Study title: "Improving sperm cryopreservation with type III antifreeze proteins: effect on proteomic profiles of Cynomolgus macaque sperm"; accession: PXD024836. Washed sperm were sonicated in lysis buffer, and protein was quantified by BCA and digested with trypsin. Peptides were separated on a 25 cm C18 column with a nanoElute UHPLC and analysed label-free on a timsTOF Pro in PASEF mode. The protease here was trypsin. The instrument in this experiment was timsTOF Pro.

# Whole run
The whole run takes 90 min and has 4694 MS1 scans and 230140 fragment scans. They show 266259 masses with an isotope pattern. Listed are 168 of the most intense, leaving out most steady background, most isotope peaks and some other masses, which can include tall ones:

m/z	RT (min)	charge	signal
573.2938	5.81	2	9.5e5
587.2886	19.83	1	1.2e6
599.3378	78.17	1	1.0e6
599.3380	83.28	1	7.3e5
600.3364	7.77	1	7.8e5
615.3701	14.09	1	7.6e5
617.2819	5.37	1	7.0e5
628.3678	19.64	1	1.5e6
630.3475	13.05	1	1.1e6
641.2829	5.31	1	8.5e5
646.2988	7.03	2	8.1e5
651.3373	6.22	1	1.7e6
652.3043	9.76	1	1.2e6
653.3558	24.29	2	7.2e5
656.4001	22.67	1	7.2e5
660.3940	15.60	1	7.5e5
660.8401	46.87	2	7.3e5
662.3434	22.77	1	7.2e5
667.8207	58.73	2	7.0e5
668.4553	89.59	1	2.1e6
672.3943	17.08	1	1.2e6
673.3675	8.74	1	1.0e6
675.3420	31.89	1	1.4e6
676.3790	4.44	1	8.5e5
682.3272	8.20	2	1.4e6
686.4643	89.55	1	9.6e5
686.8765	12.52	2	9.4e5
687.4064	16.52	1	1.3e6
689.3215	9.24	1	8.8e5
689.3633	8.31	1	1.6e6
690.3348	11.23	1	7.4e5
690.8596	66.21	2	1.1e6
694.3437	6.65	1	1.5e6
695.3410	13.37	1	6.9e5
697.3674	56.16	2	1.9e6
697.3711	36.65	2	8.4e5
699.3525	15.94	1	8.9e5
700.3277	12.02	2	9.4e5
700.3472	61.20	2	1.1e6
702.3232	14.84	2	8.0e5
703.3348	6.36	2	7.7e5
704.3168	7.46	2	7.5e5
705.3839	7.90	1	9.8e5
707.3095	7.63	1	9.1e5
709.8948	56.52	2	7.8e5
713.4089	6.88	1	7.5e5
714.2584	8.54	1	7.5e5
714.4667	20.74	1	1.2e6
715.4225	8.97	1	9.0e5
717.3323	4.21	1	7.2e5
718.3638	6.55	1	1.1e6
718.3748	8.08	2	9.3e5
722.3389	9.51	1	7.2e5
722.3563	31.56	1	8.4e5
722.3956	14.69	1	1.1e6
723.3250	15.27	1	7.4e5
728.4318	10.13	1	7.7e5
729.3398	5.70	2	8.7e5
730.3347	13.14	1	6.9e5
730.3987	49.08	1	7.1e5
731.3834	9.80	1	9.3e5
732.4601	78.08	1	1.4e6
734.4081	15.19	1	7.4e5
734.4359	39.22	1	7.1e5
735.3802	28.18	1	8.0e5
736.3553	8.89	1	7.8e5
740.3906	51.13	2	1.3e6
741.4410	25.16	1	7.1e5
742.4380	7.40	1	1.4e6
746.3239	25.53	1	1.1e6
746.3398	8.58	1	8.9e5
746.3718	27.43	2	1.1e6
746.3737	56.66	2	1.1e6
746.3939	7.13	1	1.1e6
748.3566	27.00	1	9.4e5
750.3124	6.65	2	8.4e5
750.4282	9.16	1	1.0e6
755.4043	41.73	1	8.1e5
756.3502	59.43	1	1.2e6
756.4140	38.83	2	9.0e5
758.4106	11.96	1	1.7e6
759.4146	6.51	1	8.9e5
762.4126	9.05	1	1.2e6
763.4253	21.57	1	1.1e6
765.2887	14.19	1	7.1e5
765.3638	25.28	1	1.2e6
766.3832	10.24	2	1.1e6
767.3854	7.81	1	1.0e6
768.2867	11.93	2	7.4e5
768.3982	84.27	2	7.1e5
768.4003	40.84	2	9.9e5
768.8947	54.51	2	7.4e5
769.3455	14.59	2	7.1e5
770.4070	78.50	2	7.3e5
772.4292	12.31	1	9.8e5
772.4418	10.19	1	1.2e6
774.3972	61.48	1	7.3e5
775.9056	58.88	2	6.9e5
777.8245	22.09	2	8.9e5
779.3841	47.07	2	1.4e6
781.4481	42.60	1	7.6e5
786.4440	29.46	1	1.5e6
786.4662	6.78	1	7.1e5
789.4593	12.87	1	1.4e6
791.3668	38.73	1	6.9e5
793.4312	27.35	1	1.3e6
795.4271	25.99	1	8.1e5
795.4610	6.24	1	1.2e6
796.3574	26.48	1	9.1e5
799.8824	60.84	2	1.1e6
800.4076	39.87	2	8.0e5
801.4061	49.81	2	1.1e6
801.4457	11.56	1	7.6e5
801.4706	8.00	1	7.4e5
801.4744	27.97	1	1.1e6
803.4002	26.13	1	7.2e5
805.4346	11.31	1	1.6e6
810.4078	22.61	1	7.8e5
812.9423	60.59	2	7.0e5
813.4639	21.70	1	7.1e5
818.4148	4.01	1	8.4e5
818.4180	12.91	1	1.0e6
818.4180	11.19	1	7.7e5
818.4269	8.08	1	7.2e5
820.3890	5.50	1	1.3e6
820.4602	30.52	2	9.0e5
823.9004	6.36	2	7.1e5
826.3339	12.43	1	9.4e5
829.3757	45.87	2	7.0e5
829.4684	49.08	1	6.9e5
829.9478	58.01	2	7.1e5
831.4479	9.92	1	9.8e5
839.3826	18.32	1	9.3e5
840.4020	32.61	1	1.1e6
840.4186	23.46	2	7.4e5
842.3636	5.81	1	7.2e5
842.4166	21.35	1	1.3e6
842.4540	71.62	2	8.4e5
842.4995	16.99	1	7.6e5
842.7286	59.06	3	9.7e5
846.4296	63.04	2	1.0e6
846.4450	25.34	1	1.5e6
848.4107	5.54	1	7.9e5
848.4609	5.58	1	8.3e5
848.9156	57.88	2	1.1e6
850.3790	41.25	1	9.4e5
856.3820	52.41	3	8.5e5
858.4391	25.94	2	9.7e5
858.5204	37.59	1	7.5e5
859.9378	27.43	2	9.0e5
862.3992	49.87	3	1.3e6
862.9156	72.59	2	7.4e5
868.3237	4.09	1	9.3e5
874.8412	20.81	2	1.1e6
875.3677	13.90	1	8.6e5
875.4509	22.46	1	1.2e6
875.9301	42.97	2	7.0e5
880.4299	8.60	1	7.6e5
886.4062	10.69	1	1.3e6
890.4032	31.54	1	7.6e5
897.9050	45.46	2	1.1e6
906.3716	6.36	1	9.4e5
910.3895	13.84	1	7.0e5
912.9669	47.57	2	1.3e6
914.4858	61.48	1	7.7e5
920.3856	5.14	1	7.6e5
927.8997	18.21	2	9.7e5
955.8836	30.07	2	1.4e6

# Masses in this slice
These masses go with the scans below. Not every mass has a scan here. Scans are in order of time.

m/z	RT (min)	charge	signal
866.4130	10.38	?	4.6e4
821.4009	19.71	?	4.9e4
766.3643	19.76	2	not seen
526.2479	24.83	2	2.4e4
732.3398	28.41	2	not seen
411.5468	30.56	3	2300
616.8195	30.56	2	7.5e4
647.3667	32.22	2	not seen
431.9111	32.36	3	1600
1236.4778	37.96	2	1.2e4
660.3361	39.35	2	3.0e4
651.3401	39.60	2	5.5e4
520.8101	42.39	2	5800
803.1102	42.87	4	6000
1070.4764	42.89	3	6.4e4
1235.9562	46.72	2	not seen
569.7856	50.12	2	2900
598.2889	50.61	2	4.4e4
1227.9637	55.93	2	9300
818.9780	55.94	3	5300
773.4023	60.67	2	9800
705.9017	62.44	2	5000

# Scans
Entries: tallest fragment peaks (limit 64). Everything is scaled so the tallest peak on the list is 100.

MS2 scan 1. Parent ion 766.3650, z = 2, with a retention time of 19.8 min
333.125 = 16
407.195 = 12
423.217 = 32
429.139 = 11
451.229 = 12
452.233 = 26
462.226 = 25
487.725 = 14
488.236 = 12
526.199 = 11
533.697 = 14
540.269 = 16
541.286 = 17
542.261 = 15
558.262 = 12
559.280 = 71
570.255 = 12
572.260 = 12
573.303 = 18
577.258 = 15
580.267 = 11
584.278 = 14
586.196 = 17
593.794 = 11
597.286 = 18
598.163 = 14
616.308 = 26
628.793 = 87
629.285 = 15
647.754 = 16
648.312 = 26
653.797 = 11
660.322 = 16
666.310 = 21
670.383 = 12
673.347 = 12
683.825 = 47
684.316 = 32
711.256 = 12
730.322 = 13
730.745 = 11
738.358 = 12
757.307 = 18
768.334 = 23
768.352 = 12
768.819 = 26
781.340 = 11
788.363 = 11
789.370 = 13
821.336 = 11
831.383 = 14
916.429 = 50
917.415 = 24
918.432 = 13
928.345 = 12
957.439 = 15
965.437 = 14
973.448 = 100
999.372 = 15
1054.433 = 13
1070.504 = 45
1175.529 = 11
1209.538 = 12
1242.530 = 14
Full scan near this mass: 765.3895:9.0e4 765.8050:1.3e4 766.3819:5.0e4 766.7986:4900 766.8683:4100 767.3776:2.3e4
Labelled peaks: {"462.226": "y4", "542.261": "y5-NH3", "559.280": "y5", "584.278": "b11(2+)", "616.308": "y6", "648.312": "b12(2+)", "683.825": "b13(2+)", "684.316": "b6-NH3", "788.363": "b7", "831.383": "y8", "916.429": "b8", "973.448": "b9", "1070.504": "b10", "1175.529": "y11"}
Ranked matches:
1) KLDQSESQGPPQAF [99%]

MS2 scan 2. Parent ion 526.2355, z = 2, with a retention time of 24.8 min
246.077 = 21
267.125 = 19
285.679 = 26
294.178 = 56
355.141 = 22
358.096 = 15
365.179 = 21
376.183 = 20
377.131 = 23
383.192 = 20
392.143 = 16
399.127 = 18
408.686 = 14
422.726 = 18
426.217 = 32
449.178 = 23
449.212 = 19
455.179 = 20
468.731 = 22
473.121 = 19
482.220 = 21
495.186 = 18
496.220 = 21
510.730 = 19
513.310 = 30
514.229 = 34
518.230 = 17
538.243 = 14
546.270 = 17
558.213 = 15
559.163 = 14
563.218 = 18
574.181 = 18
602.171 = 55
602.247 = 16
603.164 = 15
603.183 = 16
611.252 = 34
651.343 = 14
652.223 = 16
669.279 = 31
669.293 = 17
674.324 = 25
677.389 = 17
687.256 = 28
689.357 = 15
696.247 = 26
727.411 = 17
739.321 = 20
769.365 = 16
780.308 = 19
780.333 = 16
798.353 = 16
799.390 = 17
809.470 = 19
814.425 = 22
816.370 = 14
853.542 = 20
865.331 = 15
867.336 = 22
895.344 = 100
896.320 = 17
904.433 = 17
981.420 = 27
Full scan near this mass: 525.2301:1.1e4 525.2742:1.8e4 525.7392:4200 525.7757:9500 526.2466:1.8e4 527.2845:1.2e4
Labelled peaks: {"294.178": "y2", "365.179": "b4-H2O", "383.192": "b4", "496.220": "b5-H2O", "514.229": "b5", "538.243": "y4", "611.252": "b6-H2O", "669.293": "y5", "780.333": "y6"}
Ranked matches:
1) ALSE(-18.01)MDEFK [65%]
2) ALS(-18.01)EMDEFK [20%]

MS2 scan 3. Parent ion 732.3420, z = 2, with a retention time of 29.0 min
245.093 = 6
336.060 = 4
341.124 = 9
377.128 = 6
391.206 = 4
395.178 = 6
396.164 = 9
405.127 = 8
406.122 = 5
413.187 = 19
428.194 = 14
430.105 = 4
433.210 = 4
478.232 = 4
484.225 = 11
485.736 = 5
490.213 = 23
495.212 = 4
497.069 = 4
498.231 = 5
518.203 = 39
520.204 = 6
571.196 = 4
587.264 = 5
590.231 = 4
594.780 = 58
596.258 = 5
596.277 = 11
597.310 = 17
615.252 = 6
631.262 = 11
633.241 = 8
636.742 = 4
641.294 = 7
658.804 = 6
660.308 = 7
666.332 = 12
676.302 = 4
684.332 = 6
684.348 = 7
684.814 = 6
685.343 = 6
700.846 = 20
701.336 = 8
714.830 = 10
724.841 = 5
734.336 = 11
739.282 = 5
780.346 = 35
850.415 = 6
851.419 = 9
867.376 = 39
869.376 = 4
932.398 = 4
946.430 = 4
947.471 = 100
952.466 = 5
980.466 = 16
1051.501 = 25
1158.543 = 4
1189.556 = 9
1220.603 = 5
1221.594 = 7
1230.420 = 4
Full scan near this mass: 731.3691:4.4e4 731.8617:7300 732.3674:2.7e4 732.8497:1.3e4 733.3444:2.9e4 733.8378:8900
Labelled peaks: {"391.206": "b7(2+)", "395.178": "b3-H2O", "396.164": "b3-NH3", "413.187": "b3", "484.225": "b4", "495.212": "y4", "594.780": "y11(2+)", "596.277": "y5", "597.310": "b5", "658.804": "y12(2+)", "666.332": "b6-H2O", "684.348": "b6", "780.346": "y7", "850.415": "b8-H2O", "867.376": "y8", "952.466": "b9-NH3", "980.466": "y9", "1051.501": "y10"}
Ranked matches:
1) FQHALSPSTSTC(+57.02)K [99%]

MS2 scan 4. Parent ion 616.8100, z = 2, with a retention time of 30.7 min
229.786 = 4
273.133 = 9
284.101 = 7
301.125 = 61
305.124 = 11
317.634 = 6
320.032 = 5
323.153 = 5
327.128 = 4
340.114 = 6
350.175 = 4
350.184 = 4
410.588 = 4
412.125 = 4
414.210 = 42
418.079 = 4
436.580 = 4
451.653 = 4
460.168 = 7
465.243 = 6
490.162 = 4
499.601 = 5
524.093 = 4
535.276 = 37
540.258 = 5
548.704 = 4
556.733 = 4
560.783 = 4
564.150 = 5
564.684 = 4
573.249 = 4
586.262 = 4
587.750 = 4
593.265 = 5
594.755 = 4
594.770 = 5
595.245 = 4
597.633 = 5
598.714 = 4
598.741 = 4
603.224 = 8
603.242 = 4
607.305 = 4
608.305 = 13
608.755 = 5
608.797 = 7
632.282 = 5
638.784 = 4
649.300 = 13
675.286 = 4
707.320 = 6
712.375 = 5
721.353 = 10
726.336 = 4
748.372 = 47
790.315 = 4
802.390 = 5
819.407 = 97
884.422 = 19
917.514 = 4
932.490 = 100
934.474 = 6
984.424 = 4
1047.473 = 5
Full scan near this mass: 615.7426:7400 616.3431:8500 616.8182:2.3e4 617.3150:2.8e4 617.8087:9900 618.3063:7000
Labelled peaks: {"273.133": "a2", "301.125": "b2", "414.210": "b3", "535.276": "y9(2+)", "608.305": "parent-NH3(2+)", "632.282": "y5-NH3", "649.300": "y5", "712.375": "b6", "748.372": "y6", "802.390": "y7-NH3", "819.407": "y7", "932.490": "y8"}
Ranked matches:
1) YHIAVQNMTR [99%]

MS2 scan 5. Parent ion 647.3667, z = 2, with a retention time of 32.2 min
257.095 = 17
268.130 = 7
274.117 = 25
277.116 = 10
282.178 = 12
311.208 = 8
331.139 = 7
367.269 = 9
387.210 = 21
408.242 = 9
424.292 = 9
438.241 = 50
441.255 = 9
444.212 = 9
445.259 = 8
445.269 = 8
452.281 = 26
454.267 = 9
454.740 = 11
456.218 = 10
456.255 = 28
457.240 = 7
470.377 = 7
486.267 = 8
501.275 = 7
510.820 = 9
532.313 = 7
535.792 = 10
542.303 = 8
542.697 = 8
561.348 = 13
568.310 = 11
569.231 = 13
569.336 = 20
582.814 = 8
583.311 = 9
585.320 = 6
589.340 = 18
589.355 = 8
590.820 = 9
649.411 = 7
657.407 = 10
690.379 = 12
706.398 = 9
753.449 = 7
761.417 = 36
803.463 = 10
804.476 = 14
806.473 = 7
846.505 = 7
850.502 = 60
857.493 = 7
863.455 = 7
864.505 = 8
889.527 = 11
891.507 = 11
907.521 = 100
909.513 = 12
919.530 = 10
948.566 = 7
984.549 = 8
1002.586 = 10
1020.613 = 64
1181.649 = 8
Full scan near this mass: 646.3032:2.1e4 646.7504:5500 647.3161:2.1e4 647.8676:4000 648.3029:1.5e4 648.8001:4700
Labelled peaks: {"274.117": "b2", "282.178": "int. PAL", "331.139": "int. C(+57.02)LG", "387.210": "b3", "438.241": "y4-H2O", "445.269": "y9-H2O(2+)", "454.267": "y9(2+)", "456.255": "y4", "510.820": "y10(2+)", "569.336": "y5", "590.820": "y11(2+)", "753.449": "y7", "850.502": "y8", "889.527": "y9-H2O", "907.521": "y9", "1002.586": "y10-H2O", "1020.613": "y10"}
Ranked matches:
1) LC(+57.02)LGPALIHTAK [99%]

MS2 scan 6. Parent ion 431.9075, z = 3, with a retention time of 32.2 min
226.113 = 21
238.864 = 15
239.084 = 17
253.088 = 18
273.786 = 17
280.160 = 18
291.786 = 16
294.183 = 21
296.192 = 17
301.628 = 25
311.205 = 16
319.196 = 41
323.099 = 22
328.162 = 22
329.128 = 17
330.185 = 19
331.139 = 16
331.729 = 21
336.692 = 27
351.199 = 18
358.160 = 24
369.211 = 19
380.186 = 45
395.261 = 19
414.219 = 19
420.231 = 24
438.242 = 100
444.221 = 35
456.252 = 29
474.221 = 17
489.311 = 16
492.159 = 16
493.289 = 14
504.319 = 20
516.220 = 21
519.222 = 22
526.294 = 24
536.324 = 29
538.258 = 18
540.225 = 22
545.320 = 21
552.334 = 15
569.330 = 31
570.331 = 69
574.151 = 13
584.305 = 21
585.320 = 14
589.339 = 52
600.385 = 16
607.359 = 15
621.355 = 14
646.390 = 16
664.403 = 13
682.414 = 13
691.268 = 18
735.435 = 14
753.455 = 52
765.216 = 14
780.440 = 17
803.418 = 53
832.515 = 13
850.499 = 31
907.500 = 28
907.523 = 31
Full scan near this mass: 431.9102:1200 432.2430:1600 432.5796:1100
Same neutral mass as scan 5, at another charge and at about the same time. Recurring here: that scan's y4, y5, y7, y8 and y9.
Labelled peaks: {"226.113": "int. GPA", "319.196": "y3", "331.139": "int. C(+57.02)LG", "395.261": "int. PALI", "438.242": "y4-H2O", "444.221": "b4", "456.252": "y4", "569.330": "y5", "664.403": "y6-H2O", "682.414": "y6", "735.435": "y7-H2O", "753.455": "y7", "850.499": "y8", "907.523": "y9"}
Ranked matches:
1) LC(+57.02)LGPALIHTAK [90%]

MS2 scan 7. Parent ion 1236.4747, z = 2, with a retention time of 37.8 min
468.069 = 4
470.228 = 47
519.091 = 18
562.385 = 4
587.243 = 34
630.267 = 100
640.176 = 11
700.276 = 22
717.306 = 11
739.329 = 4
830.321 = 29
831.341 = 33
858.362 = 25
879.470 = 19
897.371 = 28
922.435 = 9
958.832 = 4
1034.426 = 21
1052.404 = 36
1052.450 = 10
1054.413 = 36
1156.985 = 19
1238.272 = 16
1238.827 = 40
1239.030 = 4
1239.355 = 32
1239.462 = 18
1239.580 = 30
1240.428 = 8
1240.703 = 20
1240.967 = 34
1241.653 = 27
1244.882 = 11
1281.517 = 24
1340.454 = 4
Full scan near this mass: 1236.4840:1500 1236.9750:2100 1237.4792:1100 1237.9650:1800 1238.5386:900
Labelled peaks: {"630.267": "b5", "717.306": "b6", "830.321": "b7-H2O", "1034.426": "b9", "1052.450": "y9"}
Ranked matches:
1) C(+57.02)PVC(+57.02)LSMEGC(+57.02)PEGTTEEMC(+57.02)PK [60%]

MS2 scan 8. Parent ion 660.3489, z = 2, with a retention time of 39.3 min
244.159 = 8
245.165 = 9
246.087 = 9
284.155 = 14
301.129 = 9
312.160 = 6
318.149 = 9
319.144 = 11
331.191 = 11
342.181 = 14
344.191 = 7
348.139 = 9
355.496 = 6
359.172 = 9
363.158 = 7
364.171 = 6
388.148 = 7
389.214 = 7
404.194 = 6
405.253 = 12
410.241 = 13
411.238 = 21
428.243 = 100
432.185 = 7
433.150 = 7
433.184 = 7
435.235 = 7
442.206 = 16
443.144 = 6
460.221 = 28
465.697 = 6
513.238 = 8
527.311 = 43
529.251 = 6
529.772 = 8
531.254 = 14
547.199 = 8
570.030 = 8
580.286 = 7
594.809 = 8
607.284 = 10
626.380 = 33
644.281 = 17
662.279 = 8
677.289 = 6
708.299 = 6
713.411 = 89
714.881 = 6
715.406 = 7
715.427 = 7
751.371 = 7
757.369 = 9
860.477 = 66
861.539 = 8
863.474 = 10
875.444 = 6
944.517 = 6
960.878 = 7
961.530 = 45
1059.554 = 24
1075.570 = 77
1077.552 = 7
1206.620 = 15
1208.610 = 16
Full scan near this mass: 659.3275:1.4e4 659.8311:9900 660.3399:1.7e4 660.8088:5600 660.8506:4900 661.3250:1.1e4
Labelled peaks: {"244.159": "y2", "246.087": "int. MN", "284.155": "int. VPS", "331.191": "y3", "359.172": "b3", "410.241": "y4-H2O", "428.243": "y4", "442.206": "b4-H2O", "460.221": "b4", "527.311": "y5", "529.772": "y10-NH3(2+)", "594.809": "y11-H2O(2+)", "607.284": "b5", "626.380": "y6", "677.289": "b6-NH3", "713.411": "y7", "860.477": "y8", "875.444": "b8-NH3", "944.517": "y9-NH3", "961.530": "y9", "1075.570": "y10", "1206.620": "y11"}
Ranked matches:
1) IMNTFSVVPSPK [99%]

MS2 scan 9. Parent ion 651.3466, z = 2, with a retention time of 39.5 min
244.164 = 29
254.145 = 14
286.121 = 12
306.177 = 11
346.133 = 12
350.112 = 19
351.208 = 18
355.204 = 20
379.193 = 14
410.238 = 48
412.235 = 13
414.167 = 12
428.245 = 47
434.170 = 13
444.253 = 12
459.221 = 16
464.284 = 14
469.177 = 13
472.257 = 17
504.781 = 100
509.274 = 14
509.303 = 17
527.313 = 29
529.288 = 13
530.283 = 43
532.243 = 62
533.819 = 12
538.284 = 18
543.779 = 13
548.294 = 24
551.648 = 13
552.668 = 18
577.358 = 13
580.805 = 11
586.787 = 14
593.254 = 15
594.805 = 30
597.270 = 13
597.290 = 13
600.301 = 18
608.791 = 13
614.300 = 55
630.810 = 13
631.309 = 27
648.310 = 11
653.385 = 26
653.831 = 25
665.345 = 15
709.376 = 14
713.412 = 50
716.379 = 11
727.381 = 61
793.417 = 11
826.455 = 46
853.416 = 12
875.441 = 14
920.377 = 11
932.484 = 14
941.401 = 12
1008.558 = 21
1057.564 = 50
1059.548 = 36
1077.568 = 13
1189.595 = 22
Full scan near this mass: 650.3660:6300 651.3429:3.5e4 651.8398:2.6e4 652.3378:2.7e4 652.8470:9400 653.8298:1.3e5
Labelled peaks: -
Ranked matches: none found

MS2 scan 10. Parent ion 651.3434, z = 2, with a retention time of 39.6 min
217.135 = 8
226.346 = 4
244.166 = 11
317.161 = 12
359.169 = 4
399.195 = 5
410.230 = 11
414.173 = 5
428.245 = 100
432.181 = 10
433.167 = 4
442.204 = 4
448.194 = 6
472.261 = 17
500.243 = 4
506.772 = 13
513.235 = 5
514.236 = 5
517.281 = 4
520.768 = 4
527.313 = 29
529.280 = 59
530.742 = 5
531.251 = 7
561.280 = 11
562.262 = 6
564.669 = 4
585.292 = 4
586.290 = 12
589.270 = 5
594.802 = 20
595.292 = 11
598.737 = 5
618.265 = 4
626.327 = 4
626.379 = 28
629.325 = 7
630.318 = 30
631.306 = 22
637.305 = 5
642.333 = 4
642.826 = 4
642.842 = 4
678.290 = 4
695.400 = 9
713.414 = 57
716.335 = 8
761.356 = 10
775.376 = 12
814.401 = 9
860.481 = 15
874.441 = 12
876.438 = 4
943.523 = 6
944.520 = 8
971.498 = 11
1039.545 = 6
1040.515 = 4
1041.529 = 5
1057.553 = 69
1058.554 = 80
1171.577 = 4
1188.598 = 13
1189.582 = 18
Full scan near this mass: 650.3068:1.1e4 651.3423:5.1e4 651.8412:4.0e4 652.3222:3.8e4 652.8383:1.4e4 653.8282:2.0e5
Against scan 8, this peptide measures about 18.01 Da lighter. The peaks in common include scan 8's b3, y2, y4, y5, y6, y7 and y8. Shifted by that mass: scan 8's b4 to 442.204, b5 to 589.270, y9 to 943.523, y10 to 1057.553, y11 to 1188.598.
Labelled peaks: {"217.135": "a2", "244.166": "y2", "359.169": "b3", "410.230": "y4-H2O", "428.245": "y4", "432.181": "int. NT(-18.01)FS", "442.204": "b4", "472.261": "y9(2+)", "520.768": "y10-NH3(2+)", "527.313": "y5", "529.280": "y10(2+)", "561.280": "a5", "586.290": "y11-NH3(2+)", "589.270": "b5", "594.802": "y11(2+)", "626.379": "y6", "642.333": "parent-H2O(2+)", "642.842": "parent-NH3(2+)", "695.400": "y7-H2O", "713.414": "y7", "775.376": "b7", "860.481": "y8", "874.441": "b8", "943.523": "y9", "971.498": "b9", "1039.545": "y10-H2O", "1040.515": "b10-H2O", "1057.553": "y10", "1058.554": "y10 13C", "1171.577": "y11-NH3", "1188.598": "y11"}
Ranked matches:
1) IMNT(-18.01)FSVVPSPK [90%]

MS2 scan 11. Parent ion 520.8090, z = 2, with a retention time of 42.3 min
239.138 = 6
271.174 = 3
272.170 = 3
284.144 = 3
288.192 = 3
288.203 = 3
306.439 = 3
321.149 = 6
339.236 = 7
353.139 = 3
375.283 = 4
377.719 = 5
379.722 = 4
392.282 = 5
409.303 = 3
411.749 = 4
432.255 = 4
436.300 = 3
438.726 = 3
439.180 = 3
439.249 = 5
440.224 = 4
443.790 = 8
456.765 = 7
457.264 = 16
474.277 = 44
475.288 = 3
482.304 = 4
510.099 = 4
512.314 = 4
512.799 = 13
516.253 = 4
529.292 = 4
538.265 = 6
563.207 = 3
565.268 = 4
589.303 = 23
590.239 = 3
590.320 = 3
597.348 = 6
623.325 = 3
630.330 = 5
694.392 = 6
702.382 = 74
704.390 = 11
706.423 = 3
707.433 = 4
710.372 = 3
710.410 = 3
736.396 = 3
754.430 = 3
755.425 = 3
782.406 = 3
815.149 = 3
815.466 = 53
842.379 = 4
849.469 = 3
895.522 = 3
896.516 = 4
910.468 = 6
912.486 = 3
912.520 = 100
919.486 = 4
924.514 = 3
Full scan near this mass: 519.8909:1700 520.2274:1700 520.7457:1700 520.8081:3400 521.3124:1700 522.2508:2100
Labelled peaks: {"271.174": "y2-NH3", "288.203": "y2", "339.236": "b3", "439.249": "int. PLLD", "456.765": "y7(2+)", "474.277": "y3", "589.303": "y4", "702.382": "y5", "736.396": "b6-NH3", "815.466": "y6", "849.469": "b7-NH3", "912.520": "y7"}
Ranked matches:
1) KPLLDWLR [99%]

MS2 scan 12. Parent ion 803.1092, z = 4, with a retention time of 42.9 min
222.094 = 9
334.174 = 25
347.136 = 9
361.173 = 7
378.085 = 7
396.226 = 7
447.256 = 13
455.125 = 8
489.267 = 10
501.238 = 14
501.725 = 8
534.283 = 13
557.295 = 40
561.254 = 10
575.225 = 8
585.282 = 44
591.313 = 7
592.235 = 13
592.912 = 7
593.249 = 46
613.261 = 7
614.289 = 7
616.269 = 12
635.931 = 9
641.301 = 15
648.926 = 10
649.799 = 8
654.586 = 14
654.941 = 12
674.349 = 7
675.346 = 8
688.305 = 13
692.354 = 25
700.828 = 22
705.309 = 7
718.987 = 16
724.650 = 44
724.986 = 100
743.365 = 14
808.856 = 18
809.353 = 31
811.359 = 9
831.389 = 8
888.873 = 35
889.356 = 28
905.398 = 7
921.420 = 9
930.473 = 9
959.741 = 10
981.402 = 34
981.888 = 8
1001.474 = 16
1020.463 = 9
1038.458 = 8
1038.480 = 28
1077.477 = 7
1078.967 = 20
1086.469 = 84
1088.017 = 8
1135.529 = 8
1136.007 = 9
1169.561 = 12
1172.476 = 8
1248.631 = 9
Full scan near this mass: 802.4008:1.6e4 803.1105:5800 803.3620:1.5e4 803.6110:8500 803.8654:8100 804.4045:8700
Labelled peaks: {"334.174": "b3", "347.136": "int. SC(+57.02)V", "361.173": "y3", "378.085": "int. C(+57.02)GC(+57.02)", "447.256": "b4", "501.238": "y9(2+)", "534.283": "b5", "557.295": "y5", "585.282": "y11(2+)", "591.313": "b6", "592.912": "y16(3+)", "641.301": "y12-NH3(2+)", "649.799": "y12(2+)", "674.349": "b7-H2O", "692.354": "b7", "724.650": "y20(3+)", "724.986": "y20(3+) 13C", "808.856": "y15(2+)", "809.353": "y15(2+) 13C", "888.873": "y16(2+)", "921.420": "b9-H2O", "981.402": "y18(2+)", "1001.474": "y9", "1020.463": "b10-H2O", "1038.480": "b10", "1077.477": "y20-H2O(2+)", "1086.469": "y20(2+)", "1135.529": "b11", "1136.007": "y21(2+)", "1169.561": "y11", "1248.631": "b12"}
Ranked matches:
1) GYILSGTSC(+57.02)VPLGQC(+57.02)GC(+57.02)TEPAGSYHPVGER [99%]

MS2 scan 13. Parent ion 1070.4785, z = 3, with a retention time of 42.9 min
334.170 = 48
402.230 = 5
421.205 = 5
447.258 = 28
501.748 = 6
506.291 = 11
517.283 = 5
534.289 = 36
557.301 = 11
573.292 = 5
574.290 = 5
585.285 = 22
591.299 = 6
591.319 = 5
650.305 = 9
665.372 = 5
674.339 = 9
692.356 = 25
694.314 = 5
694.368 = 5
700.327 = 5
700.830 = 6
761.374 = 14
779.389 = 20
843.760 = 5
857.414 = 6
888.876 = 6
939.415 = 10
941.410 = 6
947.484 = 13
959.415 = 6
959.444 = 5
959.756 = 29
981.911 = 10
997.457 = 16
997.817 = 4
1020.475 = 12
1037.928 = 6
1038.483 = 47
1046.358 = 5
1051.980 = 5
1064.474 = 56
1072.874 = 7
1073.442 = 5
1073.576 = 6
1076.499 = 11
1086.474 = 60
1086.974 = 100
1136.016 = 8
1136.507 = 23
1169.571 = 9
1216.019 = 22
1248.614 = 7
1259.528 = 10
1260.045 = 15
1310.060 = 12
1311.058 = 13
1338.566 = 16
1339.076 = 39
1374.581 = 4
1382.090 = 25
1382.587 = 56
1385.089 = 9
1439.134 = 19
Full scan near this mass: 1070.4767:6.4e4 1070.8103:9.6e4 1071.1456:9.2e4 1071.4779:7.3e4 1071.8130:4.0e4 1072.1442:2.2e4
The same neutral mass as scan 12, at another charge and at about the same time. Recurring here: scan 12's b10, b12, y5, y11, y11(2+), y16(2+), y20(2+) and y21(2+).
Labelled peaks: {"334.170": "b3", "447.258": "b4", "506.291": "a5", "534.289": "b5", "557.301": "y5", "573.292": "b6-H2O", "585.285": "y11(2+)", "591.319": "b6", "674.339": "b7-H2O", "692.356": "b7", "694.368": "y6", "700.327": "y13(2+)", "700.830": "y13(2+) 13C", "761.374": "b8-H2O", "779.389": "b8", "857.414": "y7", "888.876": "y16(2+)", "939.415": "b9", "1020.475": "b10-H2O", "1038.483": "b10", "1064.474": "parent-H2O(3+)", "1086.474": "y20(2+)", "1086.974": "y20(2+) 13C", "1136.016": "y21(2+)", "1169.571": "y11", "1216.019": "y22(2+)", "1248.614": "b12", "1259.528": "y23(2+)", "1310.060": "y24(2+)", "1338.566": "y25(2+)", "1339.076": "y25(2+) 13C", "1382.090": "y26(2+)", "1382.587": "y26(2+) 13C"}
Ranked matches:
1) GYILSGTSC(+57.02)VPLGQC(+57.02)GC(+57.02)TEPAGSYHPVGER [99%]

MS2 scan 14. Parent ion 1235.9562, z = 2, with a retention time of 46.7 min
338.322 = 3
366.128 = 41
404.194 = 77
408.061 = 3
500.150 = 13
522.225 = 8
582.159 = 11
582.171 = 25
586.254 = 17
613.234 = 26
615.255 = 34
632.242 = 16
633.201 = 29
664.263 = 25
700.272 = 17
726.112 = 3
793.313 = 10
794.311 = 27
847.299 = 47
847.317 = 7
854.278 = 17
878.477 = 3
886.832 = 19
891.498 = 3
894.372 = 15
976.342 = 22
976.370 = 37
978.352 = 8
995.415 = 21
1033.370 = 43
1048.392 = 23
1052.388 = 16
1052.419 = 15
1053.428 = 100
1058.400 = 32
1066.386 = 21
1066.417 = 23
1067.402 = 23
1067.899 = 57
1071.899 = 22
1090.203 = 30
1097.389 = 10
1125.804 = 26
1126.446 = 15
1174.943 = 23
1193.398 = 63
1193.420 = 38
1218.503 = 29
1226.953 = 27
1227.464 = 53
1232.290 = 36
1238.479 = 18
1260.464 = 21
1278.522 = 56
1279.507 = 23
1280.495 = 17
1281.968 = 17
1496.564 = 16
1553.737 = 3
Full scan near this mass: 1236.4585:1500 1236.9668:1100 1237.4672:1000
Labelled peaks: {"404.194": "y3", "700.272": "b6", "793.313": "y6", "847.317": "b7", "894.372": "y7", "976.370": "b8", "995.415": "y8", "1033.370": "b9", "1052.419": "y9", "1066.417": "y18(2+)", "1193.420": "b10", "1226.953": "parent-H2O(2+)", "1227.464": "parent-NH3(2+)", "1278.522": "y11"}
Ranked matches:
1) C(+39.99)PVC(+57.02)LSM(+15.99)EGC(+57.02)PEGTTEEMC(+57.02)PK [70%]

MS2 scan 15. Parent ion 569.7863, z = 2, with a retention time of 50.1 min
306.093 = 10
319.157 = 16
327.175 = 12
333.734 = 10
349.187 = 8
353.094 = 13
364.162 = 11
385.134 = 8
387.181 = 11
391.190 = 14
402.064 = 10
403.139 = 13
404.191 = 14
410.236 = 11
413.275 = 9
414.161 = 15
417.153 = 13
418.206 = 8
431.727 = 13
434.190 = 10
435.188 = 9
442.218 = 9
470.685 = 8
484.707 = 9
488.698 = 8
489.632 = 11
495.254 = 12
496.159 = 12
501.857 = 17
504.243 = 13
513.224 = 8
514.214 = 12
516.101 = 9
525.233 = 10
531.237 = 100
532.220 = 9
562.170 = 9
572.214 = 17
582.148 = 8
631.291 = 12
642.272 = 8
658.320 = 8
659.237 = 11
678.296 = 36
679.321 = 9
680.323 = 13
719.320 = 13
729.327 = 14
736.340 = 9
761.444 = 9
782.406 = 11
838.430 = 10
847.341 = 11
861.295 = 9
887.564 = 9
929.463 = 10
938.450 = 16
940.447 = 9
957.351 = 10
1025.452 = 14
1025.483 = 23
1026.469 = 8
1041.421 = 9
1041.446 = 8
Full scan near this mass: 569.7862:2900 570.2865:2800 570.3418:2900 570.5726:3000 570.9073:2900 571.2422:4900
Labelled peaks: {"319.157": "y3", "385.134": "int. PN(+0.98)GD", "417.153": "y4-NH3", "434.190": "y4", "495.254": "int. SFIF", "504.243": "y9-H2O(2+)", "513.224": "y5-H2O", "514.214": "y5-NH3", "531.237": "y5", "678.296": "y6", "938.450": "y8", "1025.483": "y9"}
Ranked matches:
1) ISFIFPN(+0.98)GDK [98%]

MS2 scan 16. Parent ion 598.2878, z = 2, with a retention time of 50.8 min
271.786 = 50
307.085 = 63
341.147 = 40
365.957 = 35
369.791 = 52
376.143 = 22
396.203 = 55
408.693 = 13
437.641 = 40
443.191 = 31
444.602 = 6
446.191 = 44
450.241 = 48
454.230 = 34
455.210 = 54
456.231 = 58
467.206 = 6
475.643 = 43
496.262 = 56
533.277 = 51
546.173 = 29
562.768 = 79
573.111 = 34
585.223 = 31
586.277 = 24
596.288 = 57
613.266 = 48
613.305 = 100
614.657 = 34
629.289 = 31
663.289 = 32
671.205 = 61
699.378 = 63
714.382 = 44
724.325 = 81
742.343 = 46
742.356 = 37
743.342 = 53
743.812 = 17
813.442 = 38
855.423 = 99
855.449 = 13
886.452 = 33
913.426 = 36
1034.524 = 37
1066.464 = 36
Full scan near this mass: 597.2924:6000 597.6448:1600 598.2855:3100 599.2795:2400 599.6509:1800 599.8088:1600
Labelled peaks: {"341.147": "b4", "450.241": "y3", "454.230": "b5", "562.768": "y9(2+)", "596.288": "y4-NH3", "613.305": "y4", "742.356": "y5", "855.449": "y6"}
Ranked matches:
1) AGPDLEYFQR [99%]

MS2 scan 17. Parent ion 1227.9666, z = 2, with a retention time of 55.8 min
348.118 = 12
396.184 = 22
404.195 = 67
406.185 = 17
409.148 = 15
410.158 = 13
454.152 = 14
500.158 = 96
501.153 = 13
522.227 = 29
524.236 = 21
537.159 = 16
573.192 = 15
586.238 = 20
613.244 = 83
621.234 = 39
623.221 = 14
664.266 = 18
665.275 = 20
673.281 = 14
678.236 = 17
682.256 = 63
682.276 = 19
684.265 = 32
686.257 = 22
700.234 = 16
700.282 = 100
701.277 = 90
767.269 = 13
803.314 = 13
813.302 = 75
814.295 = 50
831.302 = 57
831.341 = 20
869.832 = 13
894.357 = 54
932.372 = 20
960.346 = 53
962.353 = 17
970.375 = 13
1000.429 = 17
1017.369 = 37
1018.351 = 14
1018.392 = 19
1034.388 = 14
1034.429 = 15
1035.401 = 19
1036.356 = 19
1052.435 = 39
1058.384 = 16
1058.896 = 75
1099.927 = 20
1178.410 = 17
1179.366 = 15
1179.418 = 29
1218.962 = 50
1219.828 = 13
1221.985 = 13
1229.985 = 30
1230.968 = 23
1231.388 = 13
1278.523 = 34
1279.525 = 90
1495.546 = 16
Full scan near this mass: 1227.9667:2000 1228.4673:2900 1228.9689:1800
Labelled peaks: {"348.118": "int. SME", "404.195": "y3", "500.158": "b4", "613.244": "b5", "664.266": "y5", "682.276": "b6-H2O", "700.282": "b6", "803.314": "a7", "813.302": "b7-H2O", "831.302": "b7", "869.832": "y15-NH3(2+)", "894.357": "y7", "960.346": "b8", "1017.369": "b9", "1034.429": "y9-H2O", "1035.401": "y9-NH3", "1052.435": "y9", "1058.384": "y18(2+)", "1218.962": "parent-H2O(2+)", "1278.523": "y11", "1495.546": "y13"}
Ranked matches:
1) C(+39.99)PVC(+57.02)LSMEGC(+57.02)PEGTTEEMC(+57.02)PK [70%]

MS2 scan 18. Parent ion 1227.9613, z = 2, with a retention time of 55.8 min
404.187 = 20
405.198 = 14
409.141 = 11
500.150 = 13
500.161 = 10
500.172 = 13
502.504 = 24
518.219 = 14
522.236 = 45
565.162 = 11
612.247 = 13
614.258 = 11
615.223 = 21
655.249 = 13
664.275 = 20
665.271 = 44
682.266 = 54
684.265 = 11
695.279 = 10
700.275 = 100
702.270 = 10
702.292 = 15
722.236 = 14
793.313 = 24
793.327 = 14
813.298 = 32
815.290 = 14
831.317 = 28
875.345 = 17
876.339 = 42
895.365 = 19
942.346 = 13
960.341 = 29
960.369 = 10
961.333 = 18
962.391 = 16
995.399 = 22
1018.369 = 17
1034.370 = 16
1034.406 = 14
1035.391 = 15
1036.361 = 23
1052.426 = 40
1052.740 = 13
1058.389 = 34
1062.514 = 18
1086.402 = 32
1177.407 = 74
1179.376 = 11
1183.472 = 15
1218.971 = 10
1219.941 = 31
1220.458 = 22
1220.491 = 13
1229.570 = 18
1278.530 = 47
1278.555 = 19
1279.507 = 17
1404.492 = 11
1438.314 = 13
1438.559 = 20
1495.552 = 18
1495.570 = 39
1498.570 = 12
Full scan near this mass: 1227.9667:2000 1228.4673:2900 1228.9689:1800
Labelled peaks: {"500.161": "b4", "664.275": "y5", "682.266": "b6-H2O", "700.275": "b6", "793.327": "y6", "813.298": "b7-H2O", "831.317": "b7", "942.346": "b8-H2O", "960.369": "b8", "1052.426": "y9", "1177.407": "b10", "1218.971": "parent-H2O(2+)", "1278.530": "y11", "1438.559": "y12", "1495.570": "y13"}
Ranked matches:
1) C(+39.99)PVC(+57.02)LSMEGC(+57.02)PEGTTEEMC(+57.02)PK [70%]

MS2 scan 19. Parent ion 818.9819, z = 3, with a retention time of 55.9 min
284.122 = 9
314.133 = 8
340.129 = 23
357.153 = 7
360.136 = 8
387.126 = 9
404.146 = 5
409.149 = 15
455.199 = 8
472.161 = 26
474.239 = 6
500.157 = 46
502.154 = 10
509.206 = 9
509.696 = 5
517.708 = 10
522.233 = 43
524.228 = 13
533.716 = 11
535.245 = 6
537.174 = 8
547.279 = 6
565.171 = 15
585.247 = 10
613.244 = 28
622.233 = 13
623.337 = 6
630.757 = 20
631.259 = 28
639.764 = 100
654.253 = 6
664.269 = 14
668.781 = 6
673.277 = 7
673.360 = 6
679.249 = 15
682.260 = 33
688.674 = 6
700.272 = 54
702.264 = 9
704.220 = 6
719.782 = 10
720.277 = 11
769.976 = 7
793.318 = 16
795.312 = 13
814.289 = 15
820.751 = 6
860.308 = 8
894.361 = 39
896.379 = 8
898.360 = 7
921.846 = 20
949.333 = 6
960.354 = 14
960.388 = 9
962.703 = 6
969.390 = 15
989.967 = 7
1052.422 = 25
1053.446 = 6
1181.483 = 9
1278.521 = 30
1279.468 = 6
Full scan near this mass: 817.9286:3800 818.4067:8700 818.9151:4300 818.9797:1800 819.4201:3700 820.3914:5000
Labelled peaks: {"284.122": "int. PEG", "340.129": "b3", "357.153": "int. PVC(+57.02)", "360.136": "int. TEE", "387.126": "int. C(+57.02)PE", "472.161": "a4", "500.157": "b4", "517.708": "y9-H2O(2+)", "585.247": "a5", "613.244": "b5", "630.757": "y11-H2O(2+)", "631.259": "y11-NH3(2+)", "639.764": "y11(2+)", "664.269": "y5", "682.260": "b6-H2O", "700.272": "b6", "719.782": "y12(2+)", "720.277": "y12(2+) 13C", "793.318": "y6", "894.361": "y7", "921.846": "y16(2+)", "960.354": "b8", "969.390": "y17-H2O(2+)", "1052.422": "y9", "1181.483": "y10", "1278.521": "y11"}
Ranked matches:
1) C(+39.99)PVC(+57.02)LSMEGC(+57.02)PEGTTEEMC(+57.02)PK [70%]

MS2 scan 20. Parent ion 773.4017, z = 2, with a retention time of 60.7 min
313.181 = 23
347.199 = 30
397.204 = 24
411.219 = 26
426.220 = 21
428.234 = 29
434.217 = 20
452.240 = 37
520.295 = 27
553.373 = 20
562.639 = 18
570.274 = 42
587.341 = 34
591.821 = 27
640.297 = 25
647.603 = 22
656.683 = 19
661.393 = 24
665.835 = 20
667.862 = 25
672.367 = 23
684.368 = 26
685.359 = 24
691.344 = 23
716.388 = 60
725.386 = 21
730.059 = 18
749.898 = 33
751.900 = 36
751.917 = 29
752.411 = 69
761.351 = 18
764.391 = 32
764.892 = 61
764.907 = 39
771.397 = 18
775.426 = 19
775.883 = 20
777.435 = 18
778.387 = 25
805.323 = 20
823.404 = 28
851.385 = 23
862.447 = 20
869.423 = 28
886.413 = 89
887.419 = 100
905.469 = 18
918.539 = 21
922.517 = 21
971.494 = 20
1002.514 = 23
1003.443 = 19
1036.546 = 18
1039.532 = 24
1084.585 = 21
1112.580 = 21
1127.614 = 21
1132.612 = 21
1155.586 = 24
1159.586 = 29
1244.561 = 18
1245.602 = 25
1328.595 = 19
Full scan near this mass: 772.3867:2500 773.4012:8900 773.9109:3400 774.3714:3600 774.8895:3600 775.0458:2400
Labelled peaks: {"347.199": "y3", "434.217": "y4", "684.368": "b6", "691.344": "b13-H2O(2+)", "764.391": "parent-H2O(2+)", "764.892": "parent-NH3(2+)", "771.397": "b7", "775.426": "y7", "862.447": "y8", "886.413": "b8", "887.419": "b8 13C", "1112.580": "b10"}
Ranked matches:
1) ARDDLISDLLSEAK [90%]

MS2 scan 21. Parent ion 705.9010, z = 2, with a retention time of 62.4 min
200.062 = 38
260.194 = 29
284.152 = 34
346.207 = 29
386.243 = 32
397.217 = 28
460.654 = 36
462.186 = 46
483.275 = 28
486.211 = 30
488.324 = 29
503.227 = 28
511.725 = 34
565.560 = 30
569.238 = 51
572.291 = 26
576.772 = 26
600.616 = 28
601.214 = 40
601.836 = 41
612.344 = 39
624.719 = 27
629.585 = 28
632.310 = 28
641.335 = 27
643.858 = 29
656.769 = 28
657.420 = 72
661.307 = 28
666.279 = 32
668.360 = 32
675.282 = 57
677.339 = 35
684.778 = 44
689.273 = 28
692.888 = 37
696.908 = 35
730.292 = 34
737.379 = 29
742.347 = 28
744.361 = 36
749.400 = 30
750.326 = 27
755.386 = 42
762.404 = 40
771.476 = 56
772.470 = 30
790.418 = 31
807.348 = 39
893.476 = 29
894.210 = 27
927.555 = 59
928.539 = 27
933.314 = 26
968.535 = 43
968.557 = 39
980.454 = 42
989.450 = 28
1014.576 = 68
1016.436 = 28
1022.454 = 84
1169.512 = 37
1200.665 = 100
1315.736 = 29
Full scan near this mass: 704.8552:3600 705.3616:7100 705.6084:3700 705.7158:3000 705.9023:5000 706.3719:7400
Labelled peaks: {"260.194": "y2", "386.243": "y8(2+)", "397.217": "b3", "657.420": "y7", "696.908": "parent-H2O(2+)", "771.476": "y8", "927.555": "y10", "1014.576": "y11", "1200.665": "y12"}
Ranked matches:
1) PLWSGVNVAGVALK [70%]

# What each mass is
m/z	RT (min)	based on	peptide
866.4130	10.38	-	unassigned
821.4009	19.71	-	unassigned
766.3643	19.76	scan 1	KLDQSESQGPPQAF
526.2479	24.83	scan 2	ALSE(-18.01)MDEFK (site uncertain)
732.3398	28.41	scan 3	FQHALSPSTSTC(+57.02)K
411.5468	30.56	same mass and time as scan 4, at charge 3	YHIAVQNMTR
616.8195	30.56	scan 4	YHIAVQNMTR
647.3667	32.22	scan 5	LC(+57.02)LGPALIHTAK
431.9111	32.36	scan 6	LC(+57.02)LGPALIHTAK
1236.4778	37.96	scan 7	C(+57.02)PVC(+57.02)LSMEGC(+57.02)PEGTTEEMC(+57.02)PK (uncertain)
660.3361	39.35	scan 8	IMNTFSVVPSPK
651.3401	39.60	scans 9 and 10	IMNT(-18.01)FSVVPSPK
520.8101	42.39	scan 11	KPLLDWLR
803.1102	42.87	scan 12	GYILSGTSC(+57.02)VPLGQC(+57.02)GC(+57.02)TEPAGSYHPVGER
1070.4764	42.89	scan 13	GYILSGTSC(+57.02)VPLGQC(+57.02)GC(+57.02)TEPAGSYHPVGER
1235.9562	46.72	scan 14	C(+39.99)PVC(+57.02)LSM(+15.99)EGC(+57.02)PEGTTEEMC(+57.02)PK (uncertain)
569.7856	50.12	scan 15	ISFIFPN(+0.98)GDK
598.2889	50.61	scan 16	AGPDLEYFQR
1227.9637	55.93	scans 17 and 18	C(+39.99)PVC(+57.02)LSMEGC(+57.02)PEGTTEEMC(+57.02)PK (uncertain)
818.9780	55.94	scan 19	C(+39.99)PVC(+57.02)LSMEGC(+57.02)PEGTTEEMC(+57.02)PK (uncertain)
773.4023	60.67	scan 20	ARDDLISDLLSEAK
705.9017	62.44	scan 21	PLWSGVNVAGVALK (uncertain)